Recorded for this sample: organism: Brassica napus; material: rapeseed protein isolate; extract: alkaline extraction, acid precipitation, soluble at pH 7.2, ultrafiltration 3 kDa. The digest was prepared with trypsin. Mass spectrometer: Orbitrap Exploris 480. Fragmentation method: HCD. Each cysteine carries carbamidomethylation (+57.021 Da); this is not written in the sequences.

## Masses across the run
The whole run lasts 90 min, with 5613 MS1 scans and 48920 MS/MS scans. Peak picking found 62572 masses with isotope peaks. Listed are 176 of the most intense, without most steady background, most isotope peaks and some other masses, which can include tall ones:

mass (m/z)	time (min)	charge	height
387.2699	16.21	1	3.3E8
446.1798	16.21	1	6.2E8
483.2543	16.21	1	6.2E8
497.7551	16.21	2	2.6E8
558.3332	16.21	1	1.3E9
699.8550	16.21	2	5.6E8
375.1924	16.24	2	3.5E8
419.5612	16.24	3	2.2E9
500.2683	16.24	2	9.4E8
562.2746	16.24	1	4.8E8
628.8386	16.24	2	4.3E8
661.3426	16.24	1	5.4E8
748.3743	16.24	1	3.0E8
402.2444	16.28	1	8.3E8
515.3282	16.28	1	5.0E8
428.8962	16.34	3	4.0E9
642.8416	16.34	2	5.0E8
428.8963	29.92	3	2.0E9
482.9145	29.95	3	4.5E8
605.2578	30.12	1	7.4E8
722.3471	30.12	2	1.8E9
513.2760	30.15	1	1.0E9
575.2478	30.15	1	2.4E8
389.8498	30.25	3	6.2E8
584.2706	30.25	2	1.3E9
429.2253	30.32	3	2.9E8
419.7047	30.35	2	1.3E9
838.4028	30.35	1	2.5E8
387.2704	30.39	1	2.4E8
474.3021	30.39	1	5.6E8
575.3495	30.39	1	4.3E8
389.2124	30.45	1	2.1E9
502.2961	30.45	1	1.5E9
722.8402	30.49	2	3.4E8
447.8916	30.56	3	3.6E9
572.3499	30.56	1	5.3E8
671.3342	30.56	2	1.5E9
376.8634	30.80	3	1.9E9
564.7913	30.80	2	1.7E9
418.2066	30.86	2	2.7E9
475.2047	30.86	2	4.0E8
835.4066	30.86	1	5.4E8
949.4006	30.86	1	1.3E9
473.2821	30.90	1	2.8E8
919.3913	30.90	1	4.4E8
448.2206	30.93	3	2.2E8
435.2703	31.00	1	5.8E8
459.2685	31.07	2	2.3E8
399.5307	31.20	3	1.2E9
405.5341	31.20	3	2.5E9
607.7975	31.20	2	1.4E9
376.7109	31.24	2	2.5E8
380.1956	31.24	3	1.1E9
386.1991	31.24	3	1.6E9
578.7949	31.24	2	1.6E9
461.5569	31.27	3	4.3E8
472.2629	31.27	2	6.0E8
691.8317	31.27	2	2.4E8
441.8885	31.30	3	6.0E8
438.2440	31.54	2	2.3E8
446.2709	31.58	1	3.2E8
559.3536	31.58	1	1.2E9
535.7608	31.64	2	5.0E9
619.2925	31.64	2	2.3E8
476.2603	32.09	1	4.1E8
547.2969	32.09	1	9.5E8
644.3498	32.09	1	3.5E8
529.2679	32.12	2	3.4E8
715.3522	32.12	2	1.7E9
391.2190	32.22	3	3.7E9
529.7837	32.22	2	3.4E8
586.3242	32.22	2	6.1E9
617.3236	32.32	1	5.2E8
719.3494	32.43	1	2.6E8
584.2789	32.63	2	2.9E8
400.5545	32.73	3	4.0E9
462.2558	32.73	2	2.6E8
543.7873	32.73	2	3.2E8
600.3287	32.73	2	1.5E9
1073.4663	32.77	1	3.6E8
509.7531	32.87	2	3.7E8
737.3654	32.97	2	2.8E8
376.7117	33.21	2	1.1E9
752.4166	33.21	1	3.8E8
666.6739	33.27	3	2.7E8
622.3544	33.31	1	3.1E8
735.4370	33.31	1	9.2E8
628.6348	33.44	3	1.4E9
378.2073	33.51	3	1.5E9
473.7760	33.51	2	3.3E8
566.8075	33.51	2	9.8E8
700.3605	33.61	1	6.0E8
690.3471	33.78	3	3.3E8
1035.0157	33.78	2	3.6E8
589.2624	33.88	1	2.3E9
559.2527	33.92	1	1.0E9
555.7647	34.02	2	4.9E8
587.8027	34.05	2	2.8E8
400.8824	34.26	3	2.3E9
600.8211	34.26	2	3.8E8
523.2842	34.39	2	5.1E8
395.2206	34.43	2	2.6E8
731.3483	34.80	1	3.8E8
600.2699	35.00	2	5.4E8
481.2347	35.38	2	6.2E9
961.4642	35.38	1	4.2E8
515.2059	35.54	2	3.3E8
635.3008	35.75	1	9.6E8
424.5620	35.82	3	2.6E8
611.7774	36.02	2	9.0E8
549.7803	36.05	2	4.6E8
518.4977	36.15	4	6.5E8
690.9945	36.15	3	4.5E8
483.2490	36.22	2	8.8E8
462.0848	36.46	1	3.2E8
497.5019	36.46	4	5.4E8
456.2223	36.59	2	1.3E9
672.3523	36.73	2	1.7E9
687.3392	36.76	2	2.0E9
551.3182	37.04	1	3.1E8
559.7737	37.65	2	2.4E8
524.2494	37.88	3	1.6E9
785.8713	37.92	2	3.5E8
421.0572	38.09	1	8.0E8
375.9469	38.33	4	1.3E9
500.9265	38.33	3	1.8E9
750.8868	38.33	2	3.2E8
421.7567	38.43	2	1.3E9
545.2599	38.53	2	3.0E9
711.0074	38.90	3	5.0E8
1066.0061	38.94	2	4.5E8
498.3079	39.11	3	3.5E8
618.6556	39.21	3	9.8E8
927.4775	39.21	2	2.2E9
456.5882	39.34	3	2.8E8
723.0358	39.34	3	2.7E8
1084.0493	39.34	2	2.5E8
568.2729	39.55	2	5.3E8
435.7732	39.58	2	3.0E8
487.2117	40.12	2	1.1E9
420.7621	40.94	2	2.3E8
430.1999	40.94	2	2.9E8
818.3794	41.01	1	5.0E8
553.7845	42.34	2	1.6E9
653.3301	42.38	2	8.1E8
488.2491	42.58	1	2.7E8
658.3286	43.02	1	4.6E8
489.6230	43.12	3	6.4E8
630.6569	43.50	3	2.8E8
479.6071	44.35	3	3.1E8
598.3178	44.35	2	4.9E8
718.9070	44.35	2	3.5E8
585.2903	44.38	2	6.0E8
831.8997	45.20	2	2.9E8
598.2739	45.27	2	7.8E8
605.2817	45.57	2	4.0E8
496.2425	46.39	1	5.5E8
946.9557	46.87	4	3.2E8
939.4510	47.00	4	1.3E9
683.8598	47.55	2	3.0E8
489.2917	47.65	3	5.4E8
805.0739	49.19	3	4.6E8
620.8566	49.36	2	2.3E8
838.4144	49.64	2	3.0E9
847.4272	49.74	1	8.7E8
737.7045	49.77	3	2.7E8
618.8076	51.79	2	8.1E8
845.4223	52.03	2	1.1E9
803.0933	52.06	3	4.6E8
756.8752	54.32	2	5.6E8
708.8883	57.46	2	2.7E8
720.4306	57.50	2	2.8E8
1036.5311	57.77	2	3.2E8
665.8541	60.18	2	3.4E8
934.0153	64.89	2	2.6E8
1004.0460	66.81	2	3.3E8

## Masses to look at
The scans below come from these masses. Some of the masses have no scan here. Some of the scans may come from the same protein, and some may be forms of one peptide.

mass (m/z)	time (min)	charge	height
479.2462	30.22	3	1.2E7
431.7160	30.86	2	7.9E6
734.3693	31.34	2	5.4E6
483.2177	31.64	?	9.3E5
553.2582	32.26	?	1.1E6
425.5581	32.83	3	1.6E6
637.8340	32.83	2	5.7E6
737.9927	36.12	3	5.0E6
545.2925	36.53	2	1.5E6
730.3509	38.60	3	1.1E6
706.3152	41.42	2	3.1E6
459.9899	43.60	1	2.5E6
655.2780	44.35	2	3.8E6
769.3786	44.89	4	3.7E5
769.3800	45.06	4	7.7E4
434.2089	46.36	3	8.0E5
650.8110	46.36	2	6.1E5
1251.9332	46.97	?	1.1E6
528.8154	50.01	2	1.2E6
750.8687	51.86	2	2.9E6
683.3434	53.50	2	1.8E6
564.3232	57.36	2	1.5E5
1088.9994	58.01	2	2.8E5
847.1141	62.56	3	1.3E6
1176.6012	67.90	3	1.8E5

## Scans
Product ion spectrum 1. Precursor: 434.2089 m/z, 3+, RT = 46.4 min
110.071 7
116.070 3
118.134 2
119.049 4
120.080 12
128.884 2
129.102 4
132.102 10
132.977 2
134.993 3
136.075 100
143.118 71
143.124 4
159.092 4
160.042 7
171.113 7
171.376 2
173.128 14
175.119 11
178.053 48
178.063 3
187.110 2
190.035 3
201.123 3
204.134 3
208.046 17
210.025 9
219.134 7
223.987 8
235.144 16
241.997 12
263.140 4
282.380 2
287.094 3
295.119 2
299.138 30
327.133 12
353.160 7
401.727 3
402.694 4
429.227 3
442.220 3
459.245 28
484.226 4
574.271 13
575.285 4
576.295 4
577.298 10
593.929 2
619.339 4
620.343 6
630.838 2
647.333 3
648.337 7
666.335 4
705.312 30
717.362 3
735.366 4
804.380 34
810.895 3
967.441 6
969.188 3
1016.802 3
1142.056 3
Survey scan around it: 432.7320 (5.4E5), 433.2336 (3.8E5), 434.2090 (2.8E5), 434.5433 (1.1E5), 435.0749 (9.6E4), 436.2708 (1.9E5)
Plausible peptides: {"GIYYVMDHFR": "very strong"}
Source protein: thioglucosidase (HID58_072378, A0ABQ7Z4E4)
Ions assigned:
110.071 7 imm H
116.070 3 ?
118.134 2 ?
119.049 4 ?
120.080 12 imm F
128.884 2 ?
129.102 4 ?
132.102 10 ?
132.977 2 ?
134.993 3 ?
136.075 100 imm Y
143.118 71 a2
143.124 4 ?
159.092 4 ?
160.042 7 ?
171.113 7 b2
171.376 2 ?
173.128 14 ?
175.119 11 y1
178.053 48 ?
178.063 3 ?
187.110 2 ?
190.035 3 ?
201.123 3 ?
204.134 3 ?
208.046 17 ?
210.025 9 ?
219.134 7 ?
223.987 8 ?
235.144 16 int. YV-28
241.997 12 ?
263.140 4 int. YV
282.380 2 ?
287.094 3 ?
295.119 2 ?
299.138 30 int. YY-28
327.133 12 int. YY
353.160 7 y5^2+
401.727 3 ?
402.694 4 y6^2+
429.227 3 ?
442.220 3 y3-17
459.245 28 y3
484.226 4 y7^2+
574.271 13 y4
575.285 4 ?
576.295 4 ?
577.298 10 ?
593.929 2 ?
619.339 4 ?
620.343 6 ?
630.838 2 ?
647.333 3 ?
648.337 7 ?
666.335 4 ?
705.312 30 y5
717.362 3 ?
735.366 4 ?
804.380 34 y6
810.895 3 ?
967.441 6 y7
969.188 3 ?
1016.802 3 ?
1142.056 3 ?

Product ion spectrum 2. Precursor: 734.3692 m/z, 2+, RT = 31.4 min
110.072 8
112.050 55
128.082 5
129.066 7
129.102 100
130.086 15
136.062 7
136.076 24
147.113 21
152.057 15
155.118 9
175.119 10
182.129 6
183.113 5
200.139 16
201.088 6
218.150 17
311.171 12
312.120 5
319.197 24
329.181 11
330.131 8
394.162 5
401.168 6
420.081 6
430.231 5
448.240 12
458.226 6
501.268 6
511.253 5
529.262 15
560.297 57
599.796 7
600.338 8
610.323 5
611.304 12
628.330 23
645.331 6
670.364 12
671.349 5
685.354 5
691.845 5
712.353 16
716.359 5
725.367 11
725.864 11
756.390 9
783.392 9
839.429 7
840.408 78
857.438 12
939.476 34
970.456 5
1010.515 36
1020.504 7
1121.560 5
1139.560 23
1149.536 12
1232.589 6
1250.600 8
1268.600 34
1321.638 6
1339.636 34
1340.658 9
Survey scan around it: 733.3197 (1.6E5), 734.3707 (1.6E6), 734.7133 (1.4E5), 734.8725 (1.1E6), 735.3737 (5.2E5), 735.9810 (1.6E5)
Plausible peptides: {"KAEEAVGATYETAK": "very strong"}
Source protein: hypothetical protein (DARMORV10_A03P40220.1, A0A816W1T1)
Ions assigned:
110.072 8 ?
112.050 55 ?
128.082 5 ?
129.066 7 int. GA
129.102 100 y1-18
130.086 15 y1-17
136.062 7 ?
136.076 24 imm Y
147.113 21 y1
152.057 15 ?
155.118 9 ?
175.119 10 ?
182.129 6 b2-18
183.113 5 b2-17
200.139 16 b2
201.088 6 int. AE
218.150 17 y2
311.171 12 b3-18
312.120 5 int. AEE-18
319.197 24 y3
329.181 11 b3
330.131 8 int. AEE
394.162 5 int. TYE
401.168 6 int. AEEA
420.081 6 ?
430.231 5 y4-18
448.240 12 y4
458.226 6 b4
501.268 6 a5
511.253 5 b5-18
529.262 15 b5
560.297 57 ?
599.796 7 ?
600.338 8 a6
610.323 5 b6-18
611.304 12 y5
628.330 23 b6
645.331 6 ?
670.364 12 ?
671.349 5 ?
685.354 5 b7
691.845 5 ?
712.353 16 y6
716.359 5 ?
725.367 11 prec-18^2+
725.864 11 prec-17^2+
756.390 9 b8
783.392 9 y7
839.429 7 b9-18
840.408 78 y8
857.438 12 b9
939.476 34 y9
970.456 5 ?
1010.515 36 y10
1020.504 7 b10
1121.560 5 y11-18
1139.560 23 y11
1149.536 12 b11
1232.589 6 b12-18
1250.600 8 b12
1268.600 34 y12
1321.638 6 b13
1339.636 34 y13
1340.658 9 ?

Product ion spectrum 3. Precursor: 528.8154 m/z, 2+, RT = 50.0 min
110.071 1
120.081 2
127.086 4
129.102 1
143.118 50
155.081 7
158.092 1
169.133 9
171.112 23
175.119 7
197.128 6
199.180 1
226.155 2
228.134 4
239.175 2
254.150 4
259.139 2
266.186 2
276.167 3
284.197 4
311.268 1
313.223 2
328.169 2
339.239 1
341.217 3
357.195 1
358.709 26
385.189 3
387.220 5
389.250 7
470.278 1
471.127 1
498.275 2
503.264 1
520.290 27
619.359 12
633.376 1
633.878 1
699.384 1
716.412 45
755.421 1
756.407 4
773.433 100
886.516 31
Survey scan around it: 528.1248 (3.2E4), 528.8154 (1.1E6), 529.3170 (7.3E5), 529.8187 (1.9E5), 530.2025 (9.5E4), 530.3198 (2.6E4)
Plausible peptides: {"GIIGPVMITR": "very strong"}
Source protein: thioglucosidase (HID58_072378, A0ABQ7Z4E4)
Ions assigned:
110.071 1 ?
120.081 2 ?
127.086 4 int. GP-28
129.102 1 ?
143.118 50 a2
155.081 7 int. GP
158.092 1 y1-17
169.133 9 int. PV-28
171.112 23 b2
175.119 7 y1
197.128 6 int. PV
199.180 1 ?
226.155 2 ?
228.134 4 ?
239.175 2 ?
254.150 4 int. GPV
259.139 2 y2-17
266.186 2 b3-18
276.167 3 y2
284.197 4 b3
311.268 1 ?
313.223 2 a4
328.169 2 int. PVM
339.239 1 ?
341.217 3 b4
357.195 1 ?
358.709 26 y6^2+
385.189 3 int. GPVM
387.220 5 y7^2+
389.250 7 y3
470.278 1 ?
471.127 1 ?
498.275 2 ?
503.264 1 y4-17
520.290 27 y4
619.359 12 y5
633.376 1 ?
633.878 1 ?
699.384 1 y6-17
716.412 45 y6
755.421 1 y7-18
756.407 4 y7-17
773.433 100 y7
886.516 31 y8

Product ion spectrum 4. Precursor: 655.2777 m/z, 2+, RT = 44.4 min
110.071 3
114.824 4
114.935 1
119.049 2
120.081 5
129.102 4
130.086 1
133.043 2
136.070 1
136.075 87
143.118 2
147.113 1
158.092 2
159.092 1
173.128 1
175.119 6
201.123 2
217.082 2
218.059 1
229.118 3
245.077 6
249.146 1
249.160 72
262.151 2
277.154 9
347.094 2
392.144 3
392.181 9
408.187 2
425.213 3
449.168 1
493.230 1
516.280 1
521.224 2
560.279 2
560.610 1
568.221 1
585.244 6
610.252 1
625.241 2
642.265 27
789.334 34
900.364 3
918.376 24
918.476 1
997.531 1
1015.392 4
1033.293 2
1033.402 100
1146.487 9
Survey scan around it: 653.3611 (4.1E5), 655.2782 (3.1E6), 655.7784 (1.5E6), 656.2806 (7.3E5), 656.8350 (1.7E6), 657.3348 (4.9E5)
Plausible peptides: {"YIDEFGCYSR": "very strong"}
Source protein: hypothetical protein (DARMORV10_C03P02640.1, A0A816HYX5)
Ions assigned:
110.071 3 ?
114.824 4 ?
114.935 1 ?
119.049 2 ?
120.081 5 imm F
129.102 4 ?
130.086 1 ?
133.043 2 imm C(cam)
136.070 1 ?
136.075 87 imm Y
143.118 2 ?
147.113 1 ?
158.092 2 y1-17
159.092 1 ?
173.128 1 ?
175.119 6 y1
201.123 2 int. ID-28
217.082 2 int. DE-28
218.059 1 int. GC
229.118 3 int. ID
245.077 6 int. DE
249.146 1 ?
249.160 72 a2
262.151 2 y2
277.154 9 b2
347.094 2 ?
392.144 3 int. DEF
392.181 9 b3
408.187 2 y3-17
425.213 3 y3
449.168 1 int. DEFG
493.230 1 a4
516.280 1 ?
521.224 2 b4
560.279 2 ?
560.610 1 ?
568.221 1 y4-17
585.244 6 y4
610.252 1 ?
625.241 2 y5-17
642.265 27 y5
789.334 34 y6
900.364 3 y7-18
918.376 24 y7
918.476 1 ?
997.531 1 ?
1015.392 4 y8-18
1033.293 2 ?
1033.402 100 y8
1146.487 9 y9

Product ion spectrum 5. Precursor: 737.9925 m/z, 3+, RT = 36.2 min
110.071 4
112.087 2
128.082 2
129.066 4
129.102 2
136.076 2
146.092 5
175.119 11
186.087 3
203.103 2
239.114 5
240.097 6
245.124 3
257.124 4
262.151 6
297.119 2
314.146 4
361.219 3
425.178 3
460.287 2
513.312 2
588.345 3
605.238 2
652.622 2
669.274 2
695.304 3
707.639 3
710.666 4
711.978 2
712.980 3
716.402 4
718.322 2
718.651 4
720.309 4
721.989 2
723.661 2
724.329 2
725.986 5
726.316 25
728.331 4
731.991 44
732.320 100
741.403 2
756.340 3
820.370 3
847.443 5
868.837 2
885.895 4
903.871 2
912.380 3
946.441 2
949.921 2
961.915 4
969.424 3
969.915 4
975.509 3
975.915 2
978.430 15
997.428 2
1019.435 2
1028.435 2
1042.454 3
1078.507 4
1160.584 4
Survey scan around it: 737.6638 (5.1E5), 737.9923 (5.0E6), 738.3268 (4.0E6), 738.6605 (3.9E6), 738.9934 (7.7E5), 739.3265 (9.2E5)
Plausible peptides: no reliable match

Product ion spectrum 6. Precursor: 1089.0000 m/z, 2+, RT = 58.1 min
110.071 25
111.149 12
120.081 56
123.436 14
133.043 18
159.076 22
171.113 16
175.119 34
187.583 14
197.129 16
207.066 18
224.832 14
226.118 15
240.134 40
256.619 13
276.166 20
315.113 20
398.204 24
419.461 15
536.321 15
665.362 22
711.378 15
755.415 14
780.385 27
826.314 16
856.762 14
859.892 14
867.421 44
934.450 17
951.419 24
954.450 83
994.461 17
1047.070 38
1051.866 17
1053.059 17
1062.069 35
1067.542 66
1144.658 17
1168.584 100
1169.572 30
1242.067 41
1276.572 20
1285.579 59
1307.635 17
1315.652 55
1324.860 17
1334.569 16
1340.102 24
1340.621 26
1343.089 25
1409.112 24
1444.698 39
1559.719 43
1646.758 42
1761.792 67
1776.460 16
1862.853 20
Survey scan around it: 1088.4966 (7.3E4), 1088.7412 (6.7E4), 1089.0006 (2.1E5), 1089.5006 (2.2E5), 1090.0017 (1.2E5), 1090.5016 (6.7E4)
Plausible peptides: unassigned

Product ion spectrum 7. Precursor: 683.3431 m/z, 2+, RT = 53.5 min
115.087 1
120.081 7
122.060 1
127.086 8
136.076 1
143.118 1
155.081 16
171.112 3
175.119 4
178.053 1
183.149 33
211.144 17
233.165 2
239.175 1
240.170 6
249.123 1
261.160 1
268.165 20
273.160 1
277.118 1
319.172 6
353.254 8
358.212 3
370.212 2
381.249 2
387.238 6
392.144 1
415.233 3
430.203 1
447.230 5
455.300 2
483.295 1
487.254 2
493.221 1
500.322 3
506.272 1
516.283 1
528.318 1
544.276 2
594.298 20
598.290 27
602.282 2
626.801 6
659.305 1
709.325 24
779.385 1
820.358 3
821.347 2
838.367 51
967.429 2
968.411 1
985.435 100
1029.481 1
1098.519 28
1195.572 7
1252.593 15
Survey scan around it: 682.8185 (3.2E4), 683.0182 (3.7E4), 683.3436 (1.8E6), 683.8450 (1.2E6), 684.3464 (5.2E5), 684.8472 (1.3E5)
Plausible peptides: {"IGPLFEDFQGSR": "very strong"}
Source protein: thioglucosidase (HID58_072378, A0ABQ7Z4E4)
Ions assigned:
115.087 1 ?
120.081 7 imm F
122.060 1 ?
127.086 8 int. GP-28
136.076 1 ?
143.118 1 a2
155.081 16 int. GP
171.112 3 b2
175.119 4 y1
178.053 1 ?
183.149 33 int. PL-28
211.144 17 int. PL
233.165 2 int. LF-28
239.175 1 ?
240.170 6 a3
249.123 1 int. FE-28
261.160 1 int. LF
268.165 20 b3
273.160 1 ?
277.118 1 int. FE
319.172 6 y3
353.254 8 a4
358.212 3 int. PLF
370.212 2 ?
381.249 2 b4
387.238 6 ?
392.144 1 int. FED
415.233 3 int. GPLF
430.203 1 y4-17
447.230 5 y4
455.300 2 ?
483.295 1 ?
487.254 2 int. PLFE
493.221 1 y8^2+
500.322 3 a5
506.272 1 ?
516.283 1 ?
528.318 1 b5
544.276 2 ?
594.298 20 y5
598.290 27 y10^2+
602.282 2 int. PLFED
626.801 6 y11^2+
659.305 1 ?
709.325 24 y6
779.385 1 ?
820.358 3 y7-18
821.347 2 y7-17
838.367 51 y7
967.429 2 y8-18
968.411 1 y8-17
985.435 100 y8
1029.481 1 ?
1098.519 28 y9
1195.572 7 y10
1252.593 15 y11

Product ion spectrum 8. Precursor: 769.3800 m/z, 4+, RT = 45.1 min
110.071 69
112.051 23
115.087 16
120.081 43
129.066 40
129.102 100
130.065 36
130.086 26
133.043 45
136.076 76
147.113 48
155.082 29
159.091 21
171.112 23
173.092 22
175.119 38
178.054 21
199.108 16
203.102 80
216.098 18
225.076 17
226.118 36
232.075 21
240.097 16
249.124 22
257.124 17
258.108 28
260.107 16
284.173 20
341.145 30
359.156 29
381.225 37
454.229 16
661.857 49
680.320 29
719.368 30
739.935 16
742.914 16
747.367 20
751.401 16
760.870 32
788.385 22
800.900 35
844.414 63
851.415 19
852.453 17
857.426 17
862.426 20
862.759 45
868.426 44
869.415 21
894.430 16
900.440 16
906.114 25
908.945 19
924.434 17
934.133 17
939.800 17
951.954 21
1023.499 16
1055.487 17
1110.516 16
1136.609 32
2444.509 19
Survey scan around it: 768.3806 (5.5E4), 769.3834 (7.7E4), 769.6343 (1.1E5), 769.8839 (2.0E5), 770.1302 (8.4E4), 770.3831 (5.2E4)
Plausible peptides: {"AGETIGSLKDEASQSYDSVGQVKDDLPHK": "very strong"}
Source protein: hypothetical protein (DARMORV10_A03P40220.1, A0A816W1T1)
Ions assigned:
110.071 69 imm H
112.051 23 ?
115.087 16 ?
120.081 43 ?
129.066 40 b2
129.102 100 y1-18
130.065 36 ?
130.086 26 y1-17
133.043 45 ?
136.076 76 imm Y
147.113 48 y1
155.082 29 ?
159.091 21 ?
171.112 23 int. IG
173.092 22 ?
175.119 38 ?
178.054 21 ?
199.108 16 ?
203.102 80 ?
216.098 18 int. SQ
225.076 17 ?
226.118 36 ?
232.075 21 ?
240.097 16 b3-18
249.124 22 ?
257.124 17 ?
258.108 28 b3
260.107 16 ?
284.173 20 y2
341.145 30 b4-18
359.156 29 b4
381.225 37 y3
454.229 16 b5-18
661.857 49 y12^2+
680.320 29 ?
719.368 30 y13^2+
739.935 16 ?
742.914 16 ?
747.367 20 ?
751.401 16 ?
760.870 32 ?
788.385 22 ?
800.900 35 y14^2+
844.414 63 y15^2+
851.415 19 ?
852.453 17 y7
857.426 17 ?
862.426 20 ?
862.759 45 ?
868.426 44 y24^3+
869.415 21 ?
894.430 16 ?
900.440 16 ?
906.114 25 y25^3+
908.945 19 ?
924.434 17 ?
934.133 17 ?
939.800 17 y26^3+
951.954 21 y17^2+
1023.499 16 ?
1055.487 17 ?
1110.516 16 ?
1136.609 32 y10
2444.509 19 ?

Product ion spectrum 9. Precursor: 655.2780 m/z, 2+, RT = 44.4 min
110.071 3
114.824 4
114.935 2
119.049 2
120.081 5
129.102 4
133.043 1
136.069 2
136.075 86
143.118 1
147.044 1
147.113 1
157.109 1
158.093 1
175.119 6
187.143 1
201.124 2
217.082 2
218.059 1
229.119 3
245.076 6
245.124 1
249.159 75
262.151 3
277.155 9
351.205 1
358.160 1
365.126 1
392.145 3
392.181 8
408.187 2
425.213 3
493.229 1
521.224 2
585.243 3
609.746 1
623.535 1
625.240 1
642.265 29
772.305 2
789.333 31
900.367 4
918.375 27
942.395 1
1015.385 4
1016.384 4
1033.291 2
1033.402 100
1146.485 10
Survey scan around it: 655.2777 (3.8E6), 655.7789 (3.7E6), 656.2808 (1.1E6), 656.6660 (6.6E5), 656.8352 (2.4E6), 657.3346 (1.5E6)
The same precursor as scan 4 and at about the same time. The peaks in common include scan 4's y2, y3, y4, y5, y6, y7, y8 and y9.
Plausible peptides: {"YIDEFGCYSR": "very strong"}
Source protein: hypothetical protein (DARMORV10_C03P02640.1, A0A816HYX5)
Ions assigned:
110.071 3 ?
114.824 4 ?
114.935 2 ?
119.049 2 ?
120.081 5 imm F
129.102 4 ?
133.043 1 imm C(cam)
136.069 2 ?
136.075 86 imm Y
143.118 1 ?
147.044 1 ?
147.113 1 ?
157.109 1 y1-18
158.093 1 y1-17
175.119 6 y1
187.143 1 ?
201.124 2 int. ID-28
217.082 2 int. DE-28
218.059 1 int. GC
229.119 3 int. ID
245.076 6 int. DE
245.124 1 y2-17
249.159 75 a2
262.151 3 y2
277.155 9 b2
351.205 1 ?
358.160 1 int. IDE
365.126 1 int. FGC
392.145 3 int. DEF
392.181 8 b3
408.187 2 y3-17
425.213 3 y3
493.229 1 a4
521.224 2 b4
585.243 3 y4
609.746 1 ?
623.535 1 ?
625.240 1 y5-17
642.265 29 y5
772.305 2 y6-17
789.333 31 y6
900.367 4 y7-18
918.375 27 y7
942.395 1 ?
1015.385 4 y8-18
1016.384 4 y8-17
1033.291 2 ?
1033.402 100 y8
1146.485 10 y9

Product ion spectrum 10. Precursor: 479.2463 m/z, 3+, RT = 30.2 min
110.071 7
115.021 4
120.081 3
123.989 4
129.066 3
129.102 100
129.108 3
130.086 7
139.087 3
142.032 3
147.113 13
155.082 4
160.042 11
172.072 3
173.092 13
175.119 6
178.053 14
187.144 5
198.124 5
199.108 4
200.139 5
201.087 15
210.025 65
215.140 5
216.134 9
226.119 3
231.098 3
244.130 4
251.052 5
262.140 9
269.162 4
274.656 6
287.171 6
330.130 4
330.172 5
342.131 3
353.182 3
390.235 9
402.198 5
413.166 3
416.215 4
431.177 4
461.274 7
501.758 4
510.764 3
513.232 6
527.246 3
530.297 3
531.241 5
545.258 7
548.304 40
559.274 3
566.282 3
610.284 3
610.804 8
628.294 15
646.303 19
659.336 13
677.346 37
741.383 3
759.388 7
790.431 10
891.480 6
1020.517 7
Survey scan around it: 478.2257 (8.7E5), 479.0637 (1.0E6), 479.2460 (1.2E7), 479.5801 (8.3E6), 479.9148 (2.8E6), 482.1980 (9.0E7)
Plausible peptides: {"SKAEETLESAKDK": "very strong"}
Source protein: hypothetical protein (DARMORV10_A03P40220.1, A0A816W1T1)
Ions assigned:
110.071 7 ?
115.021 4 ?
120.081 3 ?
123.989 4 ?
129.066 3 ?
129.102 100 y1-18
129.108 3 ?
130.086 7 y1-17
139.087 3 ?
142.032 3 ?
147.113 13 y1
155.082 4 ?
160.042 11 ?
172.072 3 ?
173.092 13 int. AE-28
175.119 6 ?
178.053 14 ?
187.144 5 int. TL-28
198.124 5 b2-18
199.108 4 b2-17
200.139 5 int. KA
201.087 15 int. AE
210.025 65 ?
215.140 5 int. TL
216.134 9 b2
226.119 3 ?
231.098 3 int. ET
244.130 4 y2-18
251.052 5 ?
262.140 9 y2
269.162 4 b3-18
274.656 6 y5^2+
287.171 6 b3
330.130 4 int. AEE
330.172 5 y6-18^2+
342.131 3 ?
353.182 3 ?
390.235 9 y3
402.198 5 int. SAKD
413.166 3 ?
416.215 4 b4
431.177 4 int. AEET
461.274 7 y4
501.758 4 y9-18^2+
510.764 3 y9^2+
513.232 6 ?
527.246 3 b5-18
530.297 3 y5-18
531.241 5 ?
545.258 7 b5
548.304 40 y5
559.274 3 ?
566.282 3 y10-18^2+
610.284 3 ?
610.804 8 y11^2+
628.294 15 b6-18
646.303 19 b6
659.336 13 y6-18
677.346 37 y6
741.383 3 b7-18
759.388 7 b7
790.431 10 y7
891.480 6 y8
1020.517 7 y9

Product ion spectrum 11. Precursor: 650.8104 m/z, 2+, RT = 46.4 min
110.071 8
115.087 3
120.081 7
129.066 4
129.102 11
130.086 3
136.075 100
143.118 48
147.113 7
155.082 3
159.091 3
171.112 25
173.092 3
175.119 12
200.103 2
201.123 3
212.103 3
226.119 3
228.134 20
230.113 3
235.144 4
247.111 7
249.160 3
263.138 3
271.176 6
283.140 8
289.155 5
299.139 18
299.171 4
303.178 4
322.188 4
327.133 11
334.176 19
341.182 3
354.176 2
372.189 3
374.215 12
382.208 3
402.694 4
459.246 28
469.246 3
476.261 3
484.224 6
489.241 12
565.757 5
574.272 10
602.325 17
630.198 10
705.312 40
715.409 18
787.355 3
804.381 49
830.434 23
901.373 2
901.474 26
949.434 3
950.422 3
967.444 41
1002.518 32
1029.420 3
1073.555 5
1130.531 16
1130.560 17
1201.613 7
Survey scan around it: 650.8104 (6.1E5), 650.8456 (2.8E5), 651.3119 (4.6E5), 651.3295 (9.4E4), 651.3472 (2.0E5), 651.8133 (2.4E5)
Same neutral mass as scan 1, in a different charge state and at about the same time. The peaks in common include that scan's y1, y3, y4, y5, y6, y6^2+, y7 and y7^2+.
Plausible peptides: {"GIYYVMDHFR": "very strong"}
Source protein: thioglucosidase (HID58_072378, A0ABQ7Z4E4)
Ions assigned:
110.071 8 imm H
115.087 3 ?
120.081 7 imm F
129.066 4 ?
129.102 11 ?
130.086 3 ?
136.075 100 imm Y
143.118 48 a2
147.113 7 ?
155.082 3 ?
159.091 3 ?
171.112 25 b2
173.092 3 ?
175.119 12 y1
200.103 2 ?
201.123 3 ?
212.103 3 ?
226.119 3 ?
228.134 20 ?
230.113 3 ?
235.144 4 int. YV-28
247.111 7 ?
249.160 3 ?
263.138 3 int. YV
271.176 6 ?
283.140 8 ?
289.155 5 ?
299.139 18 int. YY-28
299.171 4 ?
303.178 4 ?
322.188 4 y2
327.133 11 int. YY
334.176 19 b3
341.182 3 ?
354.176 2 ?
372.189 3 ?
374.215 12 ?
382.208 3 ?
402.694 4 y6^2+
459.246 28 y3
469.246 3 ?
476.261 3 ?
484.224 6 y7^2+
489.241 12 ?
565.757 5 y8^2+
574.272 10 y4
602.325 17 ?
630.198 10 ?
705.312 40 y5
715.409 18 ?
787.355 3 y6-17
804.381 49 y6
830.434 23 ?
901.373 2 ?
901.474 26 ?
949.434 3 y7-18
950.422 3 y7-17
967.444 41 y7
1002.518 32 ?
1029.420 3 ?
1073.555 5 ?
1130.531 16 ?
1130.560 17 ?
1201.613 7 ?

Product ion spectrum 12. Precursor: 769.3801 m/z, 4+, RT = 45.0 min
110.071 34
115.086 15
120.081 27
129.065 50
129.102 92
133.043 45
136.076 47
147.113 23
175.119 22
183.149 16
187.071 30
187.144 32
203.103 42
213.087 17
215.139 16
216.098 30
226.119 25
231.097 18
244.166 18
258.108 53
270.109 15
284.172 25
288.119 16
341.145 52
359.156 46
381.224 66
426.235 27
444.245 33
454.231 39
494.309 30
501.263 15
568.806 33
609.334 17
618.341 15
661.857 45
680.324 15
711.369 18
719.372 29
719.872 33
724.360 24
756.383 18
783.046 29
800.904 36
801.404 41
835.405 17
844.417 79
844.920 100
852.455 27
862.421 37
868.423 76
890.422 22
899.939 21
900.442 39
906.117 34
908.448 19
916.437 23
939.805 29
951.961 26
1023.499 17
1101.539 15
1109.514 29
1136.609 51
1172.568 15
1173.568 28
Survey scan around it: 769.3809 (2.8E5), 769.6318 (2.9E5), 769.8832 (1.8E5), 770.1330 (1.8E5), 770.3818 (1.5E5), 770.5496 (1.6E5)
The same precursor as scan 8 and at about the same time. The peaks in common include that scan's y12^2+, y13^2+, y14^2+, y15^2+, y17^2+, y24^3+, y25^3+ and y26^3+.
Plausible peptides: {"AGETIGSLKDEASQSYDSVGQVKDDLPHK": "very strong"}
Source protein: hypothetical protein (DARMORV10_A03P40220.1, A0A816W1T1)
Ions assigned:
110.071 34 imm H
115.086 15 ?
120.081 27 ?
129.065 50 b2
129.102 92 y1-18
133.043 45 ?
136.076 47 imm Y
147.113 23 y1
175.119 22 ?
183.149 16 ?
187.071 30 int. GE
187.144 32 int. TI-28
203.103 42 int. ET-28
213.087 17 int. ET-18
215.139 16 int. TI
216.098 30 int. SQ
226.119 25 ?
231.097 18 int. ET
244.166 18 ?
258.108 53 b3
270.109 15 int. GET-18
284.172 25 y2
288.119 16 int. GET
341.145 52 b4-18
359.156 46 b4
381.224 66 y3
426.235 27 ?
444.245 33 int. SLKD
454.231 39 b5-18
494.309 30 y4
501.263 15 ?
568.806 33 y10^2+
609.334 17 y5
618.341 15 y11^2+
661.857 45 y12^2+
680.324 15 ?
711.369 18 b8-18
719.372 29 y13^2+
719.872 33 y13^2+ M+1
724.360 24 y6
756.383 18 ?
783.046 29 ?
800.904 36 y14^2+
801.404 41 y14^2+ M+1
835.405 17 y15-18^2+
844.417 79 y15^2+
844.920 100 y15^2+ M+1
852.455 27 y7
862.421 37 ?
868.423 76 y24^3+
890.422 22 ?
899.939 21 y16-17^2+
900.442 39 y16-17^2+ M+1
906.117 34 y25^3+
908.448 19 y16^2+
916.437 23 ?
939.805 29 y26^3+
951.961 26 y17^2+
1023.499 17 ?
1101.539 15 b11
1109.514 29 y20^2+
1136.609 51 y10
1172.568 15 b12
1173.568 28 y21^2+

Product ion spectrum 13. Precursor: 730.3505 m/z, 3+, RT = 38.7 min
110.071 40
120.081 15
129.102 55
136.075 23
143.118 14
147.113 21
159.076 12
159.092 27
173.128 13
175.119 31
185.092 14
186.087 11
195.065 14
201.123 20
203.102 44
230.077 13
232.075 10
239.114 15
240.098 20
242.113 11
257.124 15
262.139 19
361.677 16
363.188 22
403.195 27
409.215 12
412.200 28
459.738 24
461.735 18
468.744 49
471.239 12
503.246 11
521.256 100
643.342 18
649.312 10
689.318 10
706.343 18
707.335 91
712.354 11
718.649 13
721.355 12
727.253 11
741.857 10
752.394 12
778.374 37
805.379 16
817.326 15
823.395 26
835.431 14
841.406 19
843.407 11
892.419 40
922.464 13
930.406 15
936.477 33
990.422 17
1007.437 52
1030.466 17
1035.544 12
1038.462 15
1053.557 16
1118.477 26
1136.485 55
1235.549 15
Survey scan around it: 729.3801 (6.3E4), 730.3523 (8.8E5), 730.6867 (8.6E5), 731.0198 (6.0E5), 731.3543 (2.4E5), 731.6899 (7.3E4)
Plausible peptides: {"IPTTHTTTTVEDNAWGTTDK": "very strong"}
Source protein: hypothetical protein (DARMORV10_A03P40220.1, A0A816W1T1)
Ions assigned:
110.071 40 imm H
120.081 15 ?
129.102 55 y1-18
136.075 23 ?
143.118 14 ?
147.113 21 y1
159.076 12 int. GT
159.092 27 imm W
173.128 13 int. TV-28
175.119 31 ?
185.092 14 int. TT-18
186.087 11 int. NA
195.065 14 ?
201.123 20 int. TV
203.102 44 int. TT
230.077 13 int. DN
232.075 10 ?
239.114 15 int. TH
240.098 20 ?
242.113 11 ?
257.124 15 ?
262.139 19 y2
361.677 16 ?
363.188 22 y3
403.195 27 ?
409.215 12 ?
412.200 28 ?
459.738 24 ?
461.735 18 ?
468.744 49 b9-18^2+
471.239 12 ?
503.246 11 y5-18
521.256 100 y5
643.342 18 ?
649.312 10 b12^2+
689.318 10 y6-18
706.343 18 b13^2+
707.335 91 y6
712.354 11 ?
718.649 13 ?
721.355 12 ?
727.253 11 ?
741.857 10 b14^2+
752.394 12 b7
778.374 37 y7
805.379 16 ?
817.326 15 ?
823.395 26 ?
835.431 14 b8-18
841.406 19 ?
843.407 11 ?
892.419 40 y8
922.464 13 ?
930.406 15 ?
936.477 33 b9-18
990.422 17 y9-17
1007.437 52 y9
1030.466 17 ?
1035.544 12 b10-18
1038.462 15 ?
1053.557 16 b10
1118.477 26 y10-18
1136.485 55 y10
1235.549 15 y11

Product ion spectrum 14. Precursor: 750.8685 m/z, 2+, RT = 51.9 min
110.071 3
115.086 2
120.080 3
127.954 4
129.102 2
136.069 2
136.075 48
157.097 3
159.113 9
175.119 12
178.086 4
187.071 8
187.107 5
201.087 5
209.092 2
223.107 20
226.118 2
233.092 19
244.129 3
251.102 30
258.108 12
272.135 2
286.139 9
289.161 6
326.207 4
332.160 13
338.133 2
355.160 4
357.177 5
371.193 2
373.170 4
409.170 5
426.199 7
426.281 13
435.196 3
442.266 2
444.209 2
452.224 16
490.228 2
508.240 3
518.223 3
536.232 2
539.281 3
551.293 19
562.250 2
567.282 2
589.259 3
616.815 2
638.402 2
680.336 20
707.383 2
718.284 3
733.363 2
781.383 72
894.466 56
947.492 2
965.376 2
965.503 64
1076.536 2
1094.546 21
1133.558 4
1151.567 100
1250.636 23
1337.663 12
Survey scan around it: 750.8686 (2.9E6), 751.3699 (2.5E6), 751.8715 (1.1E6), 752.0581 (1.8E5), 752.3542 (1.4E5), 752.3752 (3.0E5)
Plausible peptides: {"YSVGEALTEVYNR": "very strong"}
Source protein: hypothetical protein (DARMORV10_C03P02640.1, A0A816HYX5)
Ions assigned:
110.071 3 ?
115.086 2 ?
120.080 3 ?
127.954 4 ?
129.102 2 int. VG-28
136.069 2 ?
136.075 48 imm Y
157.097 3 int. VG
159.113 9 int. SV-28
175.119 12 y1
178.086 4 ?
187.071 8 int. GE
187.107 5 int. SV
201.087 5 int. EA
209.092 2 ?
223.107 20 a2
226.118 2 int. SVG-18
233.092 19 b2-18
244.129 3 int. SVG
251.102 30 b2
258.108 12 int. GEA
272.135 2 y2-17
286.139 9 int. VGE
289.161 6 y2
326.207 4 ?
332.160 13 b3-18
338.133 2 ?
355.160 4 ?
357.177 5 int. VGEA
371.193 2 int. GEAL
373.170 4 int. SVGE
409.170 5 ?
426.199 7 ?
426.281 13 ?
435.196 3 y3-17
442.266 2 ?
444.209 2 ?
452.224 16 y3
490.228 2 ?
508.240 3 a5
518.223 3 b5-18
536.232 2 b5
539.281 3 ?
551.293 19 y4
562.250 2 ?
567.282 2 y10-18^2+
589.259 3 b6-18
616.815 2 y11-18^2+
638.402 2 ?
680.336 20 y5
707.383 2 ?
718.284 3 ?
733.363 2 ?
781.383 72 y6
894.466 56 y7
947.492 2 y8-18
965.376 2 ?
965.503 64 y8
1076.536 2 y9-18
1094.546 21 y9
1133.558 4 y10-18
1151.567 100 y10
1250.636 23 y11
1337.663 12 y12

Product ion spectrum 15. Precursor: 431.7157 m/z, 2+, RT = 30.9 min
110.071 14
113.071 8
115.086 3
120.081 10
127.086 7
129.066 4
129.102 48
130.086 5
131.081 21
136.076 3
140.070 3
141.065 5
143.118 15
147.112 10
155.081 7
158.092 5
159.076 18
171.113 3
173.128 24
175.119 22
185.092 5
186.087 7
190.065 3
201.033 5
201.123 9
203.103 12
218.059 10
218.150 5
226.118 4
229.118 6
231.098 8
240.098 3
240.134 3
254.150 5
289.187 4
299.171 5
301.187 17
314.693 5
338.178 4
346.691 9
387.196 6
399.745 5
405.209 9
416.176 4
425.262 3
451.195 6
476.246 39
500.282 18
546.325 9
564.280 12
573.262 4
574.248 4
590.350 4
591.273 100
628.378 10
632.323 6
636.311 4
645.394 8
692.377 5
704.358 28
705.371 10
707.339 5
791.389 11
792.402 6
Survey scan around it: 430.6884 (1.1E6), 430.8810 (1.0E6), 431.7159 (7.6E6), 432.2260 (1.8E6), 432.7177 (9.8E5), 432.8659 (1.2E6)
Plausible peptides: {"ASIDATER": "very strong"}
Source protein: thioglucosidase (HID58_072378, A0ABQ7Z4E4)
Ions assigned:
110.071 14 ?
113.071 8 ?
115.086 3 ?
120.081 10 ?
127.086 7 ?
129.066 4 ?
129.102 48 ?
130.086 5 ?
131.081 21 a2
136.076 3 ?
140.070 3 ?
141.065 5 b2-18
143.118 15 ?
147.112 10 ?
155.081 7 ?
158.092 5 y1-17
159.076 18 b2
171.113 3 ?
173.128 24 int. SI-28
175.119 22 y1
185.092 5 ?
186.087 7 ?
190.065 3 ?
201.033 5 ?
201.123 9 int. SI
203.103 12 int. TE-28
218.059 10 ?
218.150 5 ?
226.118 4 ?
229.118 6 int. ID
231.098 8 int. TE
240.098 3 ?
240.134 3 ?
254.150 5 b3-18
289.187 4 ?
299.171 5 ?
301.187 17 ?
314.693 5 ?
338.178 4 ?
346.691 9 ?
387.196 6 y3-18
399.745 5 ?
405.209 9 y3
416.176 4 ?
425.262 3 ?
451.195 6 ?
476.246 39 y4
500.282 18 ?
546.325 9 ?
564.280 12 ?
573.262 4 y5-18
574.248 4 y5-17
590.350 4 ?
591.273 100 y5
628.378 10 ?
632.323 6 ?
636.311 4 ?
645.394 8 ?
692.377 5 ?
704.358 28 y6
705.371 10 ?
707.339 5 ?
791.389 11 y7
792.402 6 ?

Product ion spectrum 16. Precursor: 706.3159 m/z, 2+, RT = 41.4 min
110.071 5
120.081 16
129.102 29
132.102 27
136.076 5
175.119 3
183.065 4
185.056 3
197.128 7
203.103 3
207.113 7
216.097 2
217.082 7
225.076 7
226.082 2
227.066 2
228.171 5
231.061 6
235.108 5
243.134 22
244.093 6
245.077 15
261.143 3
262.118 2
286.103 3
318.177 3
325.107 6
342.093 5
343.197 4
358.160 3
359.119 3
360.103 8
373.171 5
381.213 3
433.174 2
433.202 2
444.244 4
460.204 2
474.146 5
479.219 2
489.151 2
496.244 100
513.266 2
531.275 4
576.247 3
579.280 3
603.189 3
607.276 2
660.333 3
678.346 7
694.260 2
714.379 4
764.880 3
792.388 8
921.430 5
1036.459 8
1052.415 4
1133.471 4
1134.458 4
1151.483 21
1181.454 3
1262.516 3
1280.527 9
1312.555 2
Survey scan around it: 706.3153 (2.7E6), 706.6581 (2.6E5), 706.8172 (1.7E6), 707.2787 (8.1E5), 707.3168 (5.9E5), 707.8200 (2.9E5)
Plausible peptides: {"VKDTSFNEDDEL": "very strong"}
Source protein: hypothetical protein (DARMORV10_A03P40220.1, A0A816W1T1)
Ions assigned:
110.071 5 ?
120.081 16 imm F
129.102 29 ?
132.102 27 y1
136.076 5 ?
175.119 3 ?
183.065 4 ?
185.056 3 ?
197.128 7 ?
203.103 3 ?
207.113 7 ?
216.097 2 ?
217.082 7 ?
225.076 7 ?
226.082 2 ?
227.066 2 ?
228.171 5 b2
231.061 6 ?
235.108 5 ?
243.134 22 y2-18
244.093 6 ?
245.077 15 ?
261.143 3 y2
262.118 2 ?
286.103 3 ?
318.177 3 ?
325.107 6 ?
342.093 5 int. EDD-18
343.197 4 b3
358.160 3 y3-18
359.119 3 int. NED
360.103 8 int. EDD
373.171 5 ?
381.213 3 ?
433.174 2 ?
433.202 2 ?
444.244 4 b4
460.204 2 ?
474.146 5 int. NEDD
479.219 2 ?
489.151 2 ?
496.244 100 ?
513.266 2 b5-18
531.275 4 b5
576.247 3 b10^2+
579.280 3 ?
603.189 3 ?
607.276 2 ?
660.333 3 b6-18
678.346 7 b6
694.260 2 ?
714.379 4 ?
764.880 3 ?
792.388 8 b7
921.430 5 b8
1036.459 8 b9
1052.415 4 ?
1133.471 4 b10-18
1134.458 4 b10-17
1151.483 21 b10
1181.454 3 ?
1262.516 3 b11-18
1280.527 9 b11
1312.555 2 y11

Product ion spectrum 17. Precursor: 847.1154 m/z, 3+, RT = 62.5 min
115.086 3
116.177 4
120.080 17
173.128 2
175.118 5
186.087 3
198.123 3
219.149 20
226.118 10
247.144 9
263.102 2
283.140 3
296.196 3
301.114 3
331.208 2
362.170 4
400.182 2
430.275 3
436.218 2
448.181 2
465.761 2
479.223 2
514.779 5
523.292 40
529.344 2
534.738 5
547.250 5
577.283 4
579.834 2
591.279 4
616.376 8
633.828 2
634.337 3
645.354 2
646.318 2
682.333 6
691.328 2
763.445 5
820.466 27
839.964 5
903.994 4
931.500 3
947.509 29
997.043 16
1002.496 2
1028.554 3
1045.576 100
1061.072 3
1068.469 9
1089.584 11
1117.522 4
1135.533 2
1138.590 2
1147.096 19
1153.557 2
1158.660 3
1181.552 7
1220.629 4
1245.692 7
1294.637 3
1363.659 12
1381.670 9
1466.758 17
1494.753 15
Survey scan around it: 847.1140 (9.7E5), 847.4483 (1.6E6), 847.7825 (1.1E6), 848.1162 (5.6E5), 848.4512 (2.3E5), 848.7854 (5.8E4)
Plausible peptides: unidentified

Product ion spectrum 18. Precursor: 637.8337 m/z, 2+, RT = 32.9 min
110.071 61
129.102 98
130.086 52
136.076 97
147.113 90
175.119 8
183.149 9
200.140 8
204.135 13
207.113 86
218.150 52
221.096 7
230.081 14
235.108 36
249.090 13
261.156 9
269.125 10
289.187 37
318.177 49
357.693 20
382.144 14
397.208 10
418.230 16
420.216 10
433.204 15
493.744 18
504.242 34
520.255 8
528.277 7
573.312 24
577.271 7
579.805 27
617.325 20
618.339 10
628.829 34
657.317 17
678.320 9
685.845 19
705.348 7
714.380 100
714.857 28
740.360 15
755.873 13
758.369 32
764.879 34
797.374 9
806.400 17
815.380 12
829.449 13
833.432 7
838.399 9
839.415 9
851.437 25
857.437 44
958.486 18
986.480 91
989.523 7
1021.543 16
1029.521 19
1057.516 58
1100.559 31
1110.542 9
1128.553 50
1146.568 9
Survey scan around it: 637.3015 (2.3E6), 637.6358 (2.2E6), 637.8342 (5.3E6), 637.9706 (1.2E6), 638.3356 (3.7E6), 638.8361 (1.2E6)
Plausible peptides: {"ERLEETVEAAK": "very strong"}
Source protein: hypothetical protein (DARMORV10_A03P40220.1, A0A816W1T1)
Ions assigned:
110.071 61 ?
129.102 98 y1-18
130.086 52 y1-17
136.076 97 ?
147.113 90 y1
175.119 8 ?
183.149 9 ?
200.140 8 y2-18
204.135 13 ?
207.113 86 ?
218.150 52 y2
221.096 7 ?
230.081 14 ?
235.108 36 ?
249.090 13 ?
261.156 9 ?
269.125 10 b2-17
289.187 37 y3
318.177 49 ?
357.693 20 ?
382.144 14 ?
397.208 10 ?
418.230 16 y4
420.216 10 b7-18^2+
433.204 15 ?
493.744 18 b8^2+
504.242 34 ?
520.255 8 b9-18^2+
528.277 7 b4
573.312 24 y10^2+
577.271 7 ?
579.805 27 ?
617.325 20 ?
618.339 10 ?
628.829 34 prec-18^2+
657.317 17 b5
678.320 9 ?
685.845 19 ?
705.348 7 ?
714.380 100 ?
714.857 28 ?
740.360 15 b6-18
755.873 13 ?
758.369 32 b6
764.879 34 ?
797.374 9 ?
806.400 17 ?
815.380 12 ?
829.449 13 ?
833.432 7 ?
838.399 9 ?
839.415 9 ?
851.437 25 ?
857.437 44 b7
958.486 18 a8
986.480 91 b8
989.523 7 y9
1021.543 16 ?
1029.521 19 a9
1057.516 58 b9
1100.559 31 a10
1110.542 9 b10-18
1128.553 50 b10
1146.568 9 ?

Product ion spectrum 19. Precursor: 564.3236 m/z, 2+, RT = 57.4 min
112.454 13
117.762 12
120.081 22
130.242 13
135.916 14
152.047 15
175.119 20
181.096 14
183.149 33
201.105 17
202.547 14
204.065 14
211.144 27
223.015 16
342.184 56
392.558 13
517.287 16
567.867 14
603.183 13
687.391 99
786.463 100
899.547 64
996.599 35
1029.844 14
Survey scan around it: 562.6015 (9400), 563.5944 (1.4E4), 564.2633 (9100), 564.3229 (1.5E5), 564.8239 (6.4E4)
Plausible peptides: {"MPIVGLGVWR": "very strong"}
Source protein: hypothetical protein (DARMORV10_C08P41690.1, A0A816UZN9)
Ions assigned:
112.454 13 ?
117.762 12 ?
120.081 22 ?
130.242 13 ?
135.916 14 ?
152.047 15 ?
175.119 20 y1
181.096 14 ?
183.149 33 int. PI-28
201.105 17 a2
202.547 14 ?
204.065 14 ?
211.144 27 int. PI
223.015 16 ?
342.184 56 b3
392.558 13 ?
517.287 16 y4
567.867 14 ?
603.183 13 ?
687.391 99 y6
786.463 100 y7
899.547 64 y8
996.599 35 y9
1029.844 14 ?

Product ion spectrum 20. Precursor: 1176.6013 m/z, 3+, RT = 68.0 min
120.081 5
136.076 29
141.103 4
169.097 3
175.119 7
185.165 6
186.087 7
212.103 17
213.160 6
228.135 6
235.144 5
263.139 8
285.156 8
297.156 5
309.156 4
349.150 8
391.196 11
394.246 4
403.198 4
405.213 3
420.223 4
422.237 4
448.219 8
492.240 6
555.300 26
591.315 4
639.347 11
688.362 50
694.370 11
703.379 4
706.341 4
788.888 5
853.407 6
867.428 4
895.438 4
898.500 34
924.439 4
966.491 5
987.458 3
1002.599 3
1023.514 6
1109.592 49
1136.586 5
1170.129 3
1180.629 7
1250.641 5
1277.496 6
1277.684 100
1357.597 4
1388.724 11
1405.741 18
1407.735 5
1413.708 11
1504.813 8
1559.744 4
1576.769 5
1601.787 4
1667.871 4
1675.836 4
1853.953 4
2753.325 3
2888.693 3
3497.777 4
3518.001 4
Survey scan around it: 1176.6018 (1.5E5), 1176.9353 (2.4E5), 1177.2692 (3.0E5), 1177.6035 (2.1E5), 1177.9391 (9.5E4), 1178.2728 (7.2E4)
Plausible peptides: {"LVAGSYDFLGLNYYVGQYVQPAPNPLPVTSER": "very strong"}
Source protein: thioglucosidase (HID58_072378, A0ABQ7Z4E4)
Ions assigned:
120.081 5 imm F
136.076 29 imm Y
141.103 4 int. PA-28
169.097 3 int. PA
175.119 7 y1
185.165 6 a2
186.087 7 int. GQ
212.103 17 int. PN
213.160 6 b2
228.135 6 int. LN
235.144 5 int. YV-28
263.139 8 int. YV
285.156 8 int. GLN
297.156 5 int. QPA
309.156 4 int. PNP
349.150 8 int. GQY
391.196 11 y3
394.246 4 ?
403.198 4 ?
405.213 3 ?
420.223 4 ?
422.237 4 int. PNPL
448.219 8 int. GLNY
492.240 6 y4
555.300 26 y10^2+
591.315 4 b6
639.347 11 y12^2+
688.362 50 y6
694.370 11 y13-18^2+
703.379 4 y13^2+
706.341 4 b7
788.888 5 ?
853.407 6 b8
867.428 4 ?
895.438 4 ?
898.500 34 y8
924.439 4 ?
966.491 5 b9
987.458 3 ?
1002.599 3 ?
1023.514 6 b10
1109.592 49 y10
1136.586 5 ?
1170.129 3 ?
1180.629 7 y11
1250.641 5 b12
1277.496 6 ?
1277.684 100 y12
1357.597 4 ?
1388.724 11 y13-17
1405.741 18 y13
1407.735 5 ?
1413.708 11 b13
1504.813 8 y14
1559.744 4 b14-17
1576.769 5 b14
1601.787 4 ?
1667.871 4 y15
1675.836 4 b15
1853.953 4 ?
2753.325 3 ?
2888.693 3 ?
3497.777 4 ?
3518.001 4 ?

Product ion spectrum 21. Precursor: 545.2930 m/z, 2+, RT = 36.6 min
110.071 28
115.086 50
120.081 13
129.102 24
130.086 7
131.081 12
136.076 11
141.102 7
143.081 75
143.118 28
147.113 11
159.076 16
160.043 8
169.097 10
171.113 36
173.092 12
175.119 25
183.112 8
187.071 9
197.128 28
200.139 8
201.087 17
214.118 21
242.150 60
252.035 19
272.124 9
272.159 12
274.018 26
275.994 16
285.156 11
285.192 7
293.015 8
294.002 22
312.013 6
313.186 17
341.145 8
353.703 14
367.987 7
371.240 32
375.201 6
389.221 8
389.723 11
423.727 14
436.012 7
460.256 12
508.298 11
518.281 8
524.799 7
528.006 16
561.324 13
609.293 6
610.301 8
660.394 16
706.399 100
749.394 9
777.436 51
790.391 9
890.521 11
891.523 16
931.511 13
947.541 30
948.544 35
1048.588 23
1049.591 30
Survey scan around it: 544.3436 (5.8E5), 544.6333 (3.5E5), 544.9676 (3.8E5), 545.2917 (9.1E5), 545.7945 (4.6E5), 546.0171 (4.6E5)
Plausible peptides: {"KDDALISAEK": "weak"}
Source protein: C2 NT-type domain-containing protein (LOC100792680, I1LGG9, Glycine max), if the peptide is right
Ions assigned:
110.071 28 ?
115.086 50 ?
120.081 13 ?
129.102 24 y1-18
130.086 7 y1-17
131.081 12 ?
136.076 11 ?
141.102 7 ?
143.081 75 ?
143.118 28 ?
147.113 11 y1
159.076 16 ?
160.043 8 ?
169.097 10 ?
171.113 36 ?
173.092 12 ?
175.119 25 ?
183.112 8 ?
187.071 9 ?
197.128 28 ?
200.139 8 ?
201.087 17 ?
214.118 21 ?
242.150 60 ?
252.035 19 ?
272.124 9 ?
272.159 12 ?
274.018 26 ?
275.994 16 ?
285.156 11 ?
285.192 7 ?
293.015 8 ?
294.002 22 ?
312.013 6 ?
313.186 17 ?
341.145 8 b3-18
353.703 14 ?
367.987 7 ?
371.240 32 ?
375.201 6 ?
389.221 8 ?
389.723 11 ?
423.727 14 y8^2+
436.012 7 ?
460.256 12 ?
508.298 11 ?
518.281 8 ?
524.799 7 ?
528.006 16 ?
561.324 13 ?
609.293 6 ?
610.301 8 ?
660.394 16 y6
706.399 100 ?
749.394 9 ?
777.436 51 ?
790.391 9 ?
890.521 11 ?
891.523 16 ?
931.511 13 ?
947.541 30 ?
948.544 35 ?
1048.588 23 ?
1049.591 30 ?
Likely co-fragmented peptide: AAVAAAETGLAPTHPVR, charge 3, m/z 544.63; its peaks: 143.081 -> b2, 175.119 -> y1, 242.150 -> b3, 313.186 -> b4, 371.240 -> y3, 508.298 -> y4, 706.399 -> y6, 777.436 -> y7, 890.521 -> y8, 947.541 -> y9, 1048.588 -> y10

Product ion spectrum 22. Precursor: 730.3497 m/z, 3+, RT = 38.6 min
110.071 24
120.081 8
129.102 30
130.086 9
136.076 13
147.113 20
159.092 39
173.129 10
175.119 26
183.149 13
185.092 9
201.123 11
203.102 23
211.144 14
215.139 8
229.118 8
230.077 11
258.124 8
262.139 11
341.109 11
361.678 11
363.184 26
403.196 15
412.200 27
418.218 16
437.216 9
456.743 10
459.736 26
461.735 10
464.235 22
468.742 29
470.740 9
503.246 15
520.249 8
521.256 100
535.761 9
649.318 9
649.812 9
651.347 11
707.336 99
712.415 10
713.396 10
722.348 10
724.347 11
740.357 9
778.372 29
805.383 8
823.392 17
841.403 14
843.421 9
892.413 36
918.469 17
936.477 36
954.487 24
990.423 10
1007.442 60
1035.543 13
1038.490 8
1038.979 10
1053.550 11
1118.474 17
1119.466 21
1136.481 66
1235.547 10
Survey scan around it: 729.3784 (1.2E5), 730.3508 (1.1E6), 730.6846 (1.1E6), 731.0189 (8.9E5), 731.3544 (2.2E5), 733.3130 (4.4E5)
The same precursor as scan 13 and at about the same time. Shared peaks include scan 13's y3, y5, y6, y7, y8, y9, y10 and y11.
Plausible peptides: {"IPTTHTTTTVEDNAWGTTDK": "very strong"}
Source protein: hypothetical protein (DARMORV10_A03P40220.1, A0A816W1T1)
Ions assigned:
110.071 24 imm H
120.081 8 ?
129.102 30 y1-18
130.086 9 y1-17
136.076 13 ?
147.113 20 y1
159.092 39 imm W
173.129 10 int. TV-28
175.119 26 ?
183.149 13 a2
185.092 9 int. TT-18
201.123 11 int. TV
203.102 23 int. TT
211.144 14 b2
215.139 8 ?
229.118 8 int. VE
230.077 11 int. DN
258.124 8 int. AW
262.139 11 y2
341.109 11 ?
361.678 11 ?
363.184 26 y3
403.196 15 ?
412.200 27 ?
418.218 16 b8-18^2+
437.216 9 int. PTTH
456.743 10 ?
459.736 26 ?
461.735 10 ?
464.235 22 y4
468.742 29 b9-18^2+
470.740 9 ?
503.246 15 y5-18
520.249 8 ?
521.256 100 y5
535.761 9 ?
649.318 9 b12^2+
649.812 9 ?
651.347 11 b6
707.336 99 y6
712.415 10 ?
713.396 10 ?
722.348 10 ?
724.347 11 prec-18^3+
740.357 9 ?
778.372 29 y7
805.383 8 ?
823.392 17 ?
841.403 14 ?
843.421 9 ?
892.413 36 y8
918.469 17 ?
936.477 36 b9-18
954.487 24 b9
990.423 10 y9-17
1007.442 60 y9
1035.543 13 b10-18
1038.490 8 ?
1038.979 10 ?
1053.550 11 b10
1118.474 17 y10-18
1119.466 21 y10-17
1136.481 66 y10
1235.547 10 y11

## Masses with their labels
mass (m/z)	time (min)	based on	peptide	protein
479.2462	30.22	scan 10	SKAEETLESAKDK	hypothetical protein (A0A816W1T1)
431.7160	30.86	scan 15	ASIDATER	thioglucosidase (A0ABQ7Z4E4)
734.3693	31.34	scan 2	KAEEAVGATYETAK	hypothetical protein (A0A816W1T1)
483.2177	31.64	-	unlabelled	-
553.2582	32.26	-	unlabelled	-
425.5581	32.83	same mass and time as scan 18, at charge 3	ERLEETVEAAK	hypothetical protein (A0A816W1T1)
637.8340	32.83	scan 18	ERLEETVEAAK	hypothetical protein (A0A816W1T1)
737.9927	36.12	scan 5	unlabelled	-
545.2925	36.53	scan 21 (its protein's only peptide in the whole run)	KDDALISAEK (only a guess)	C2 NT-type domain-containing protein (I1LGG9), if the peptide is right (rests on one peptide)
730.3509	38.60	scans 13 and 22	IPTTHTTTTVEDNAWGTTDK	hypothetical protein (A0A816W1T1)
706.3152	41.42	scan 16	VKDTSFNEDDEL	hypothetical protein (A0A816W1T1)
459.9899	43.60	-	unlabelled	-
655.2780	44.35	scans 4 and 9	YIDEFGCYSR	hypothetical protein (A0A816HYX5)
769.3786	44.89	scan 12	AGETIGSLKDEASQSYDSVGQVKDDLPHK	hypothetical protein (A0A816W1T1)
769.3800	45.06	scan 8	AGETIGSLKDEASQSYDSVGQVKDDLPHK	hypothetical protein (A0A816W1T1)
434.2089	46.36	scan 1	GIYYVMDHFR	thioglucosidase (A0ABQ7Z4E4)
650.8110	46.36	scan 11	GIYYVMDHFR	thioglucosidase (A0ABQ7Z4E4)
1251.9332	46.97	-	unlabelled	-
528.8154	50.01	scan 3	GIIGPVMITR	thioglucosidase (A0ABQ7Z4E4)
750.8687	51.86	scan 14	YSVGEALTEVYNR	hypothetical protein (A0A816HYX5)
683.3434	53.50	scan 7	IGPLFEDFQGSR	thioglucosidase (A0ABQ7Z4E4)
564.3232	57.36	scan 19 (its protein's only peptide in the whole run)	MPIVGLGVWR	hypothetical protein (A0A816UZN9) (rests on one peptide)
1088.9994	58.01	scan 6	unlabelled	-
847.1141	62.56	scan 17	unlabelled	-
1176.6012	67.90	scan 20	LVAGSYDFLGLNYYVGQYVQPAPNPLPVTSER	thioglucosidase (A0ABQ7Z4E4)

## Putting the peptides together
- Scans 1, 3, 7, 11, 15 and 20: 5 peptides of thioglucosidase (HID58_072378, A0ABQ7Z4E4). These scans cover residues 292-301, 312-319, 359-390, 411-422 and 429-438 of its 570 residues.
- Scans 2, 8, 10, 12, 13, 16, 18 and 22: 6 peptides of hypothetical protein (DARMORV10_A03P40220.1, A0A816W1T1). These scans cover residues 52-71, 82-95, 98-126, 186-196, 237-249 and 275-286 of its 286 residues.
- Scans 4, 9 and 14: 2 peptides of hypothetical protein (DARMORV10_C03P02640.1, A0A816HYX5). These scans cover residues 521-533 and 560-569 of its 593 residues.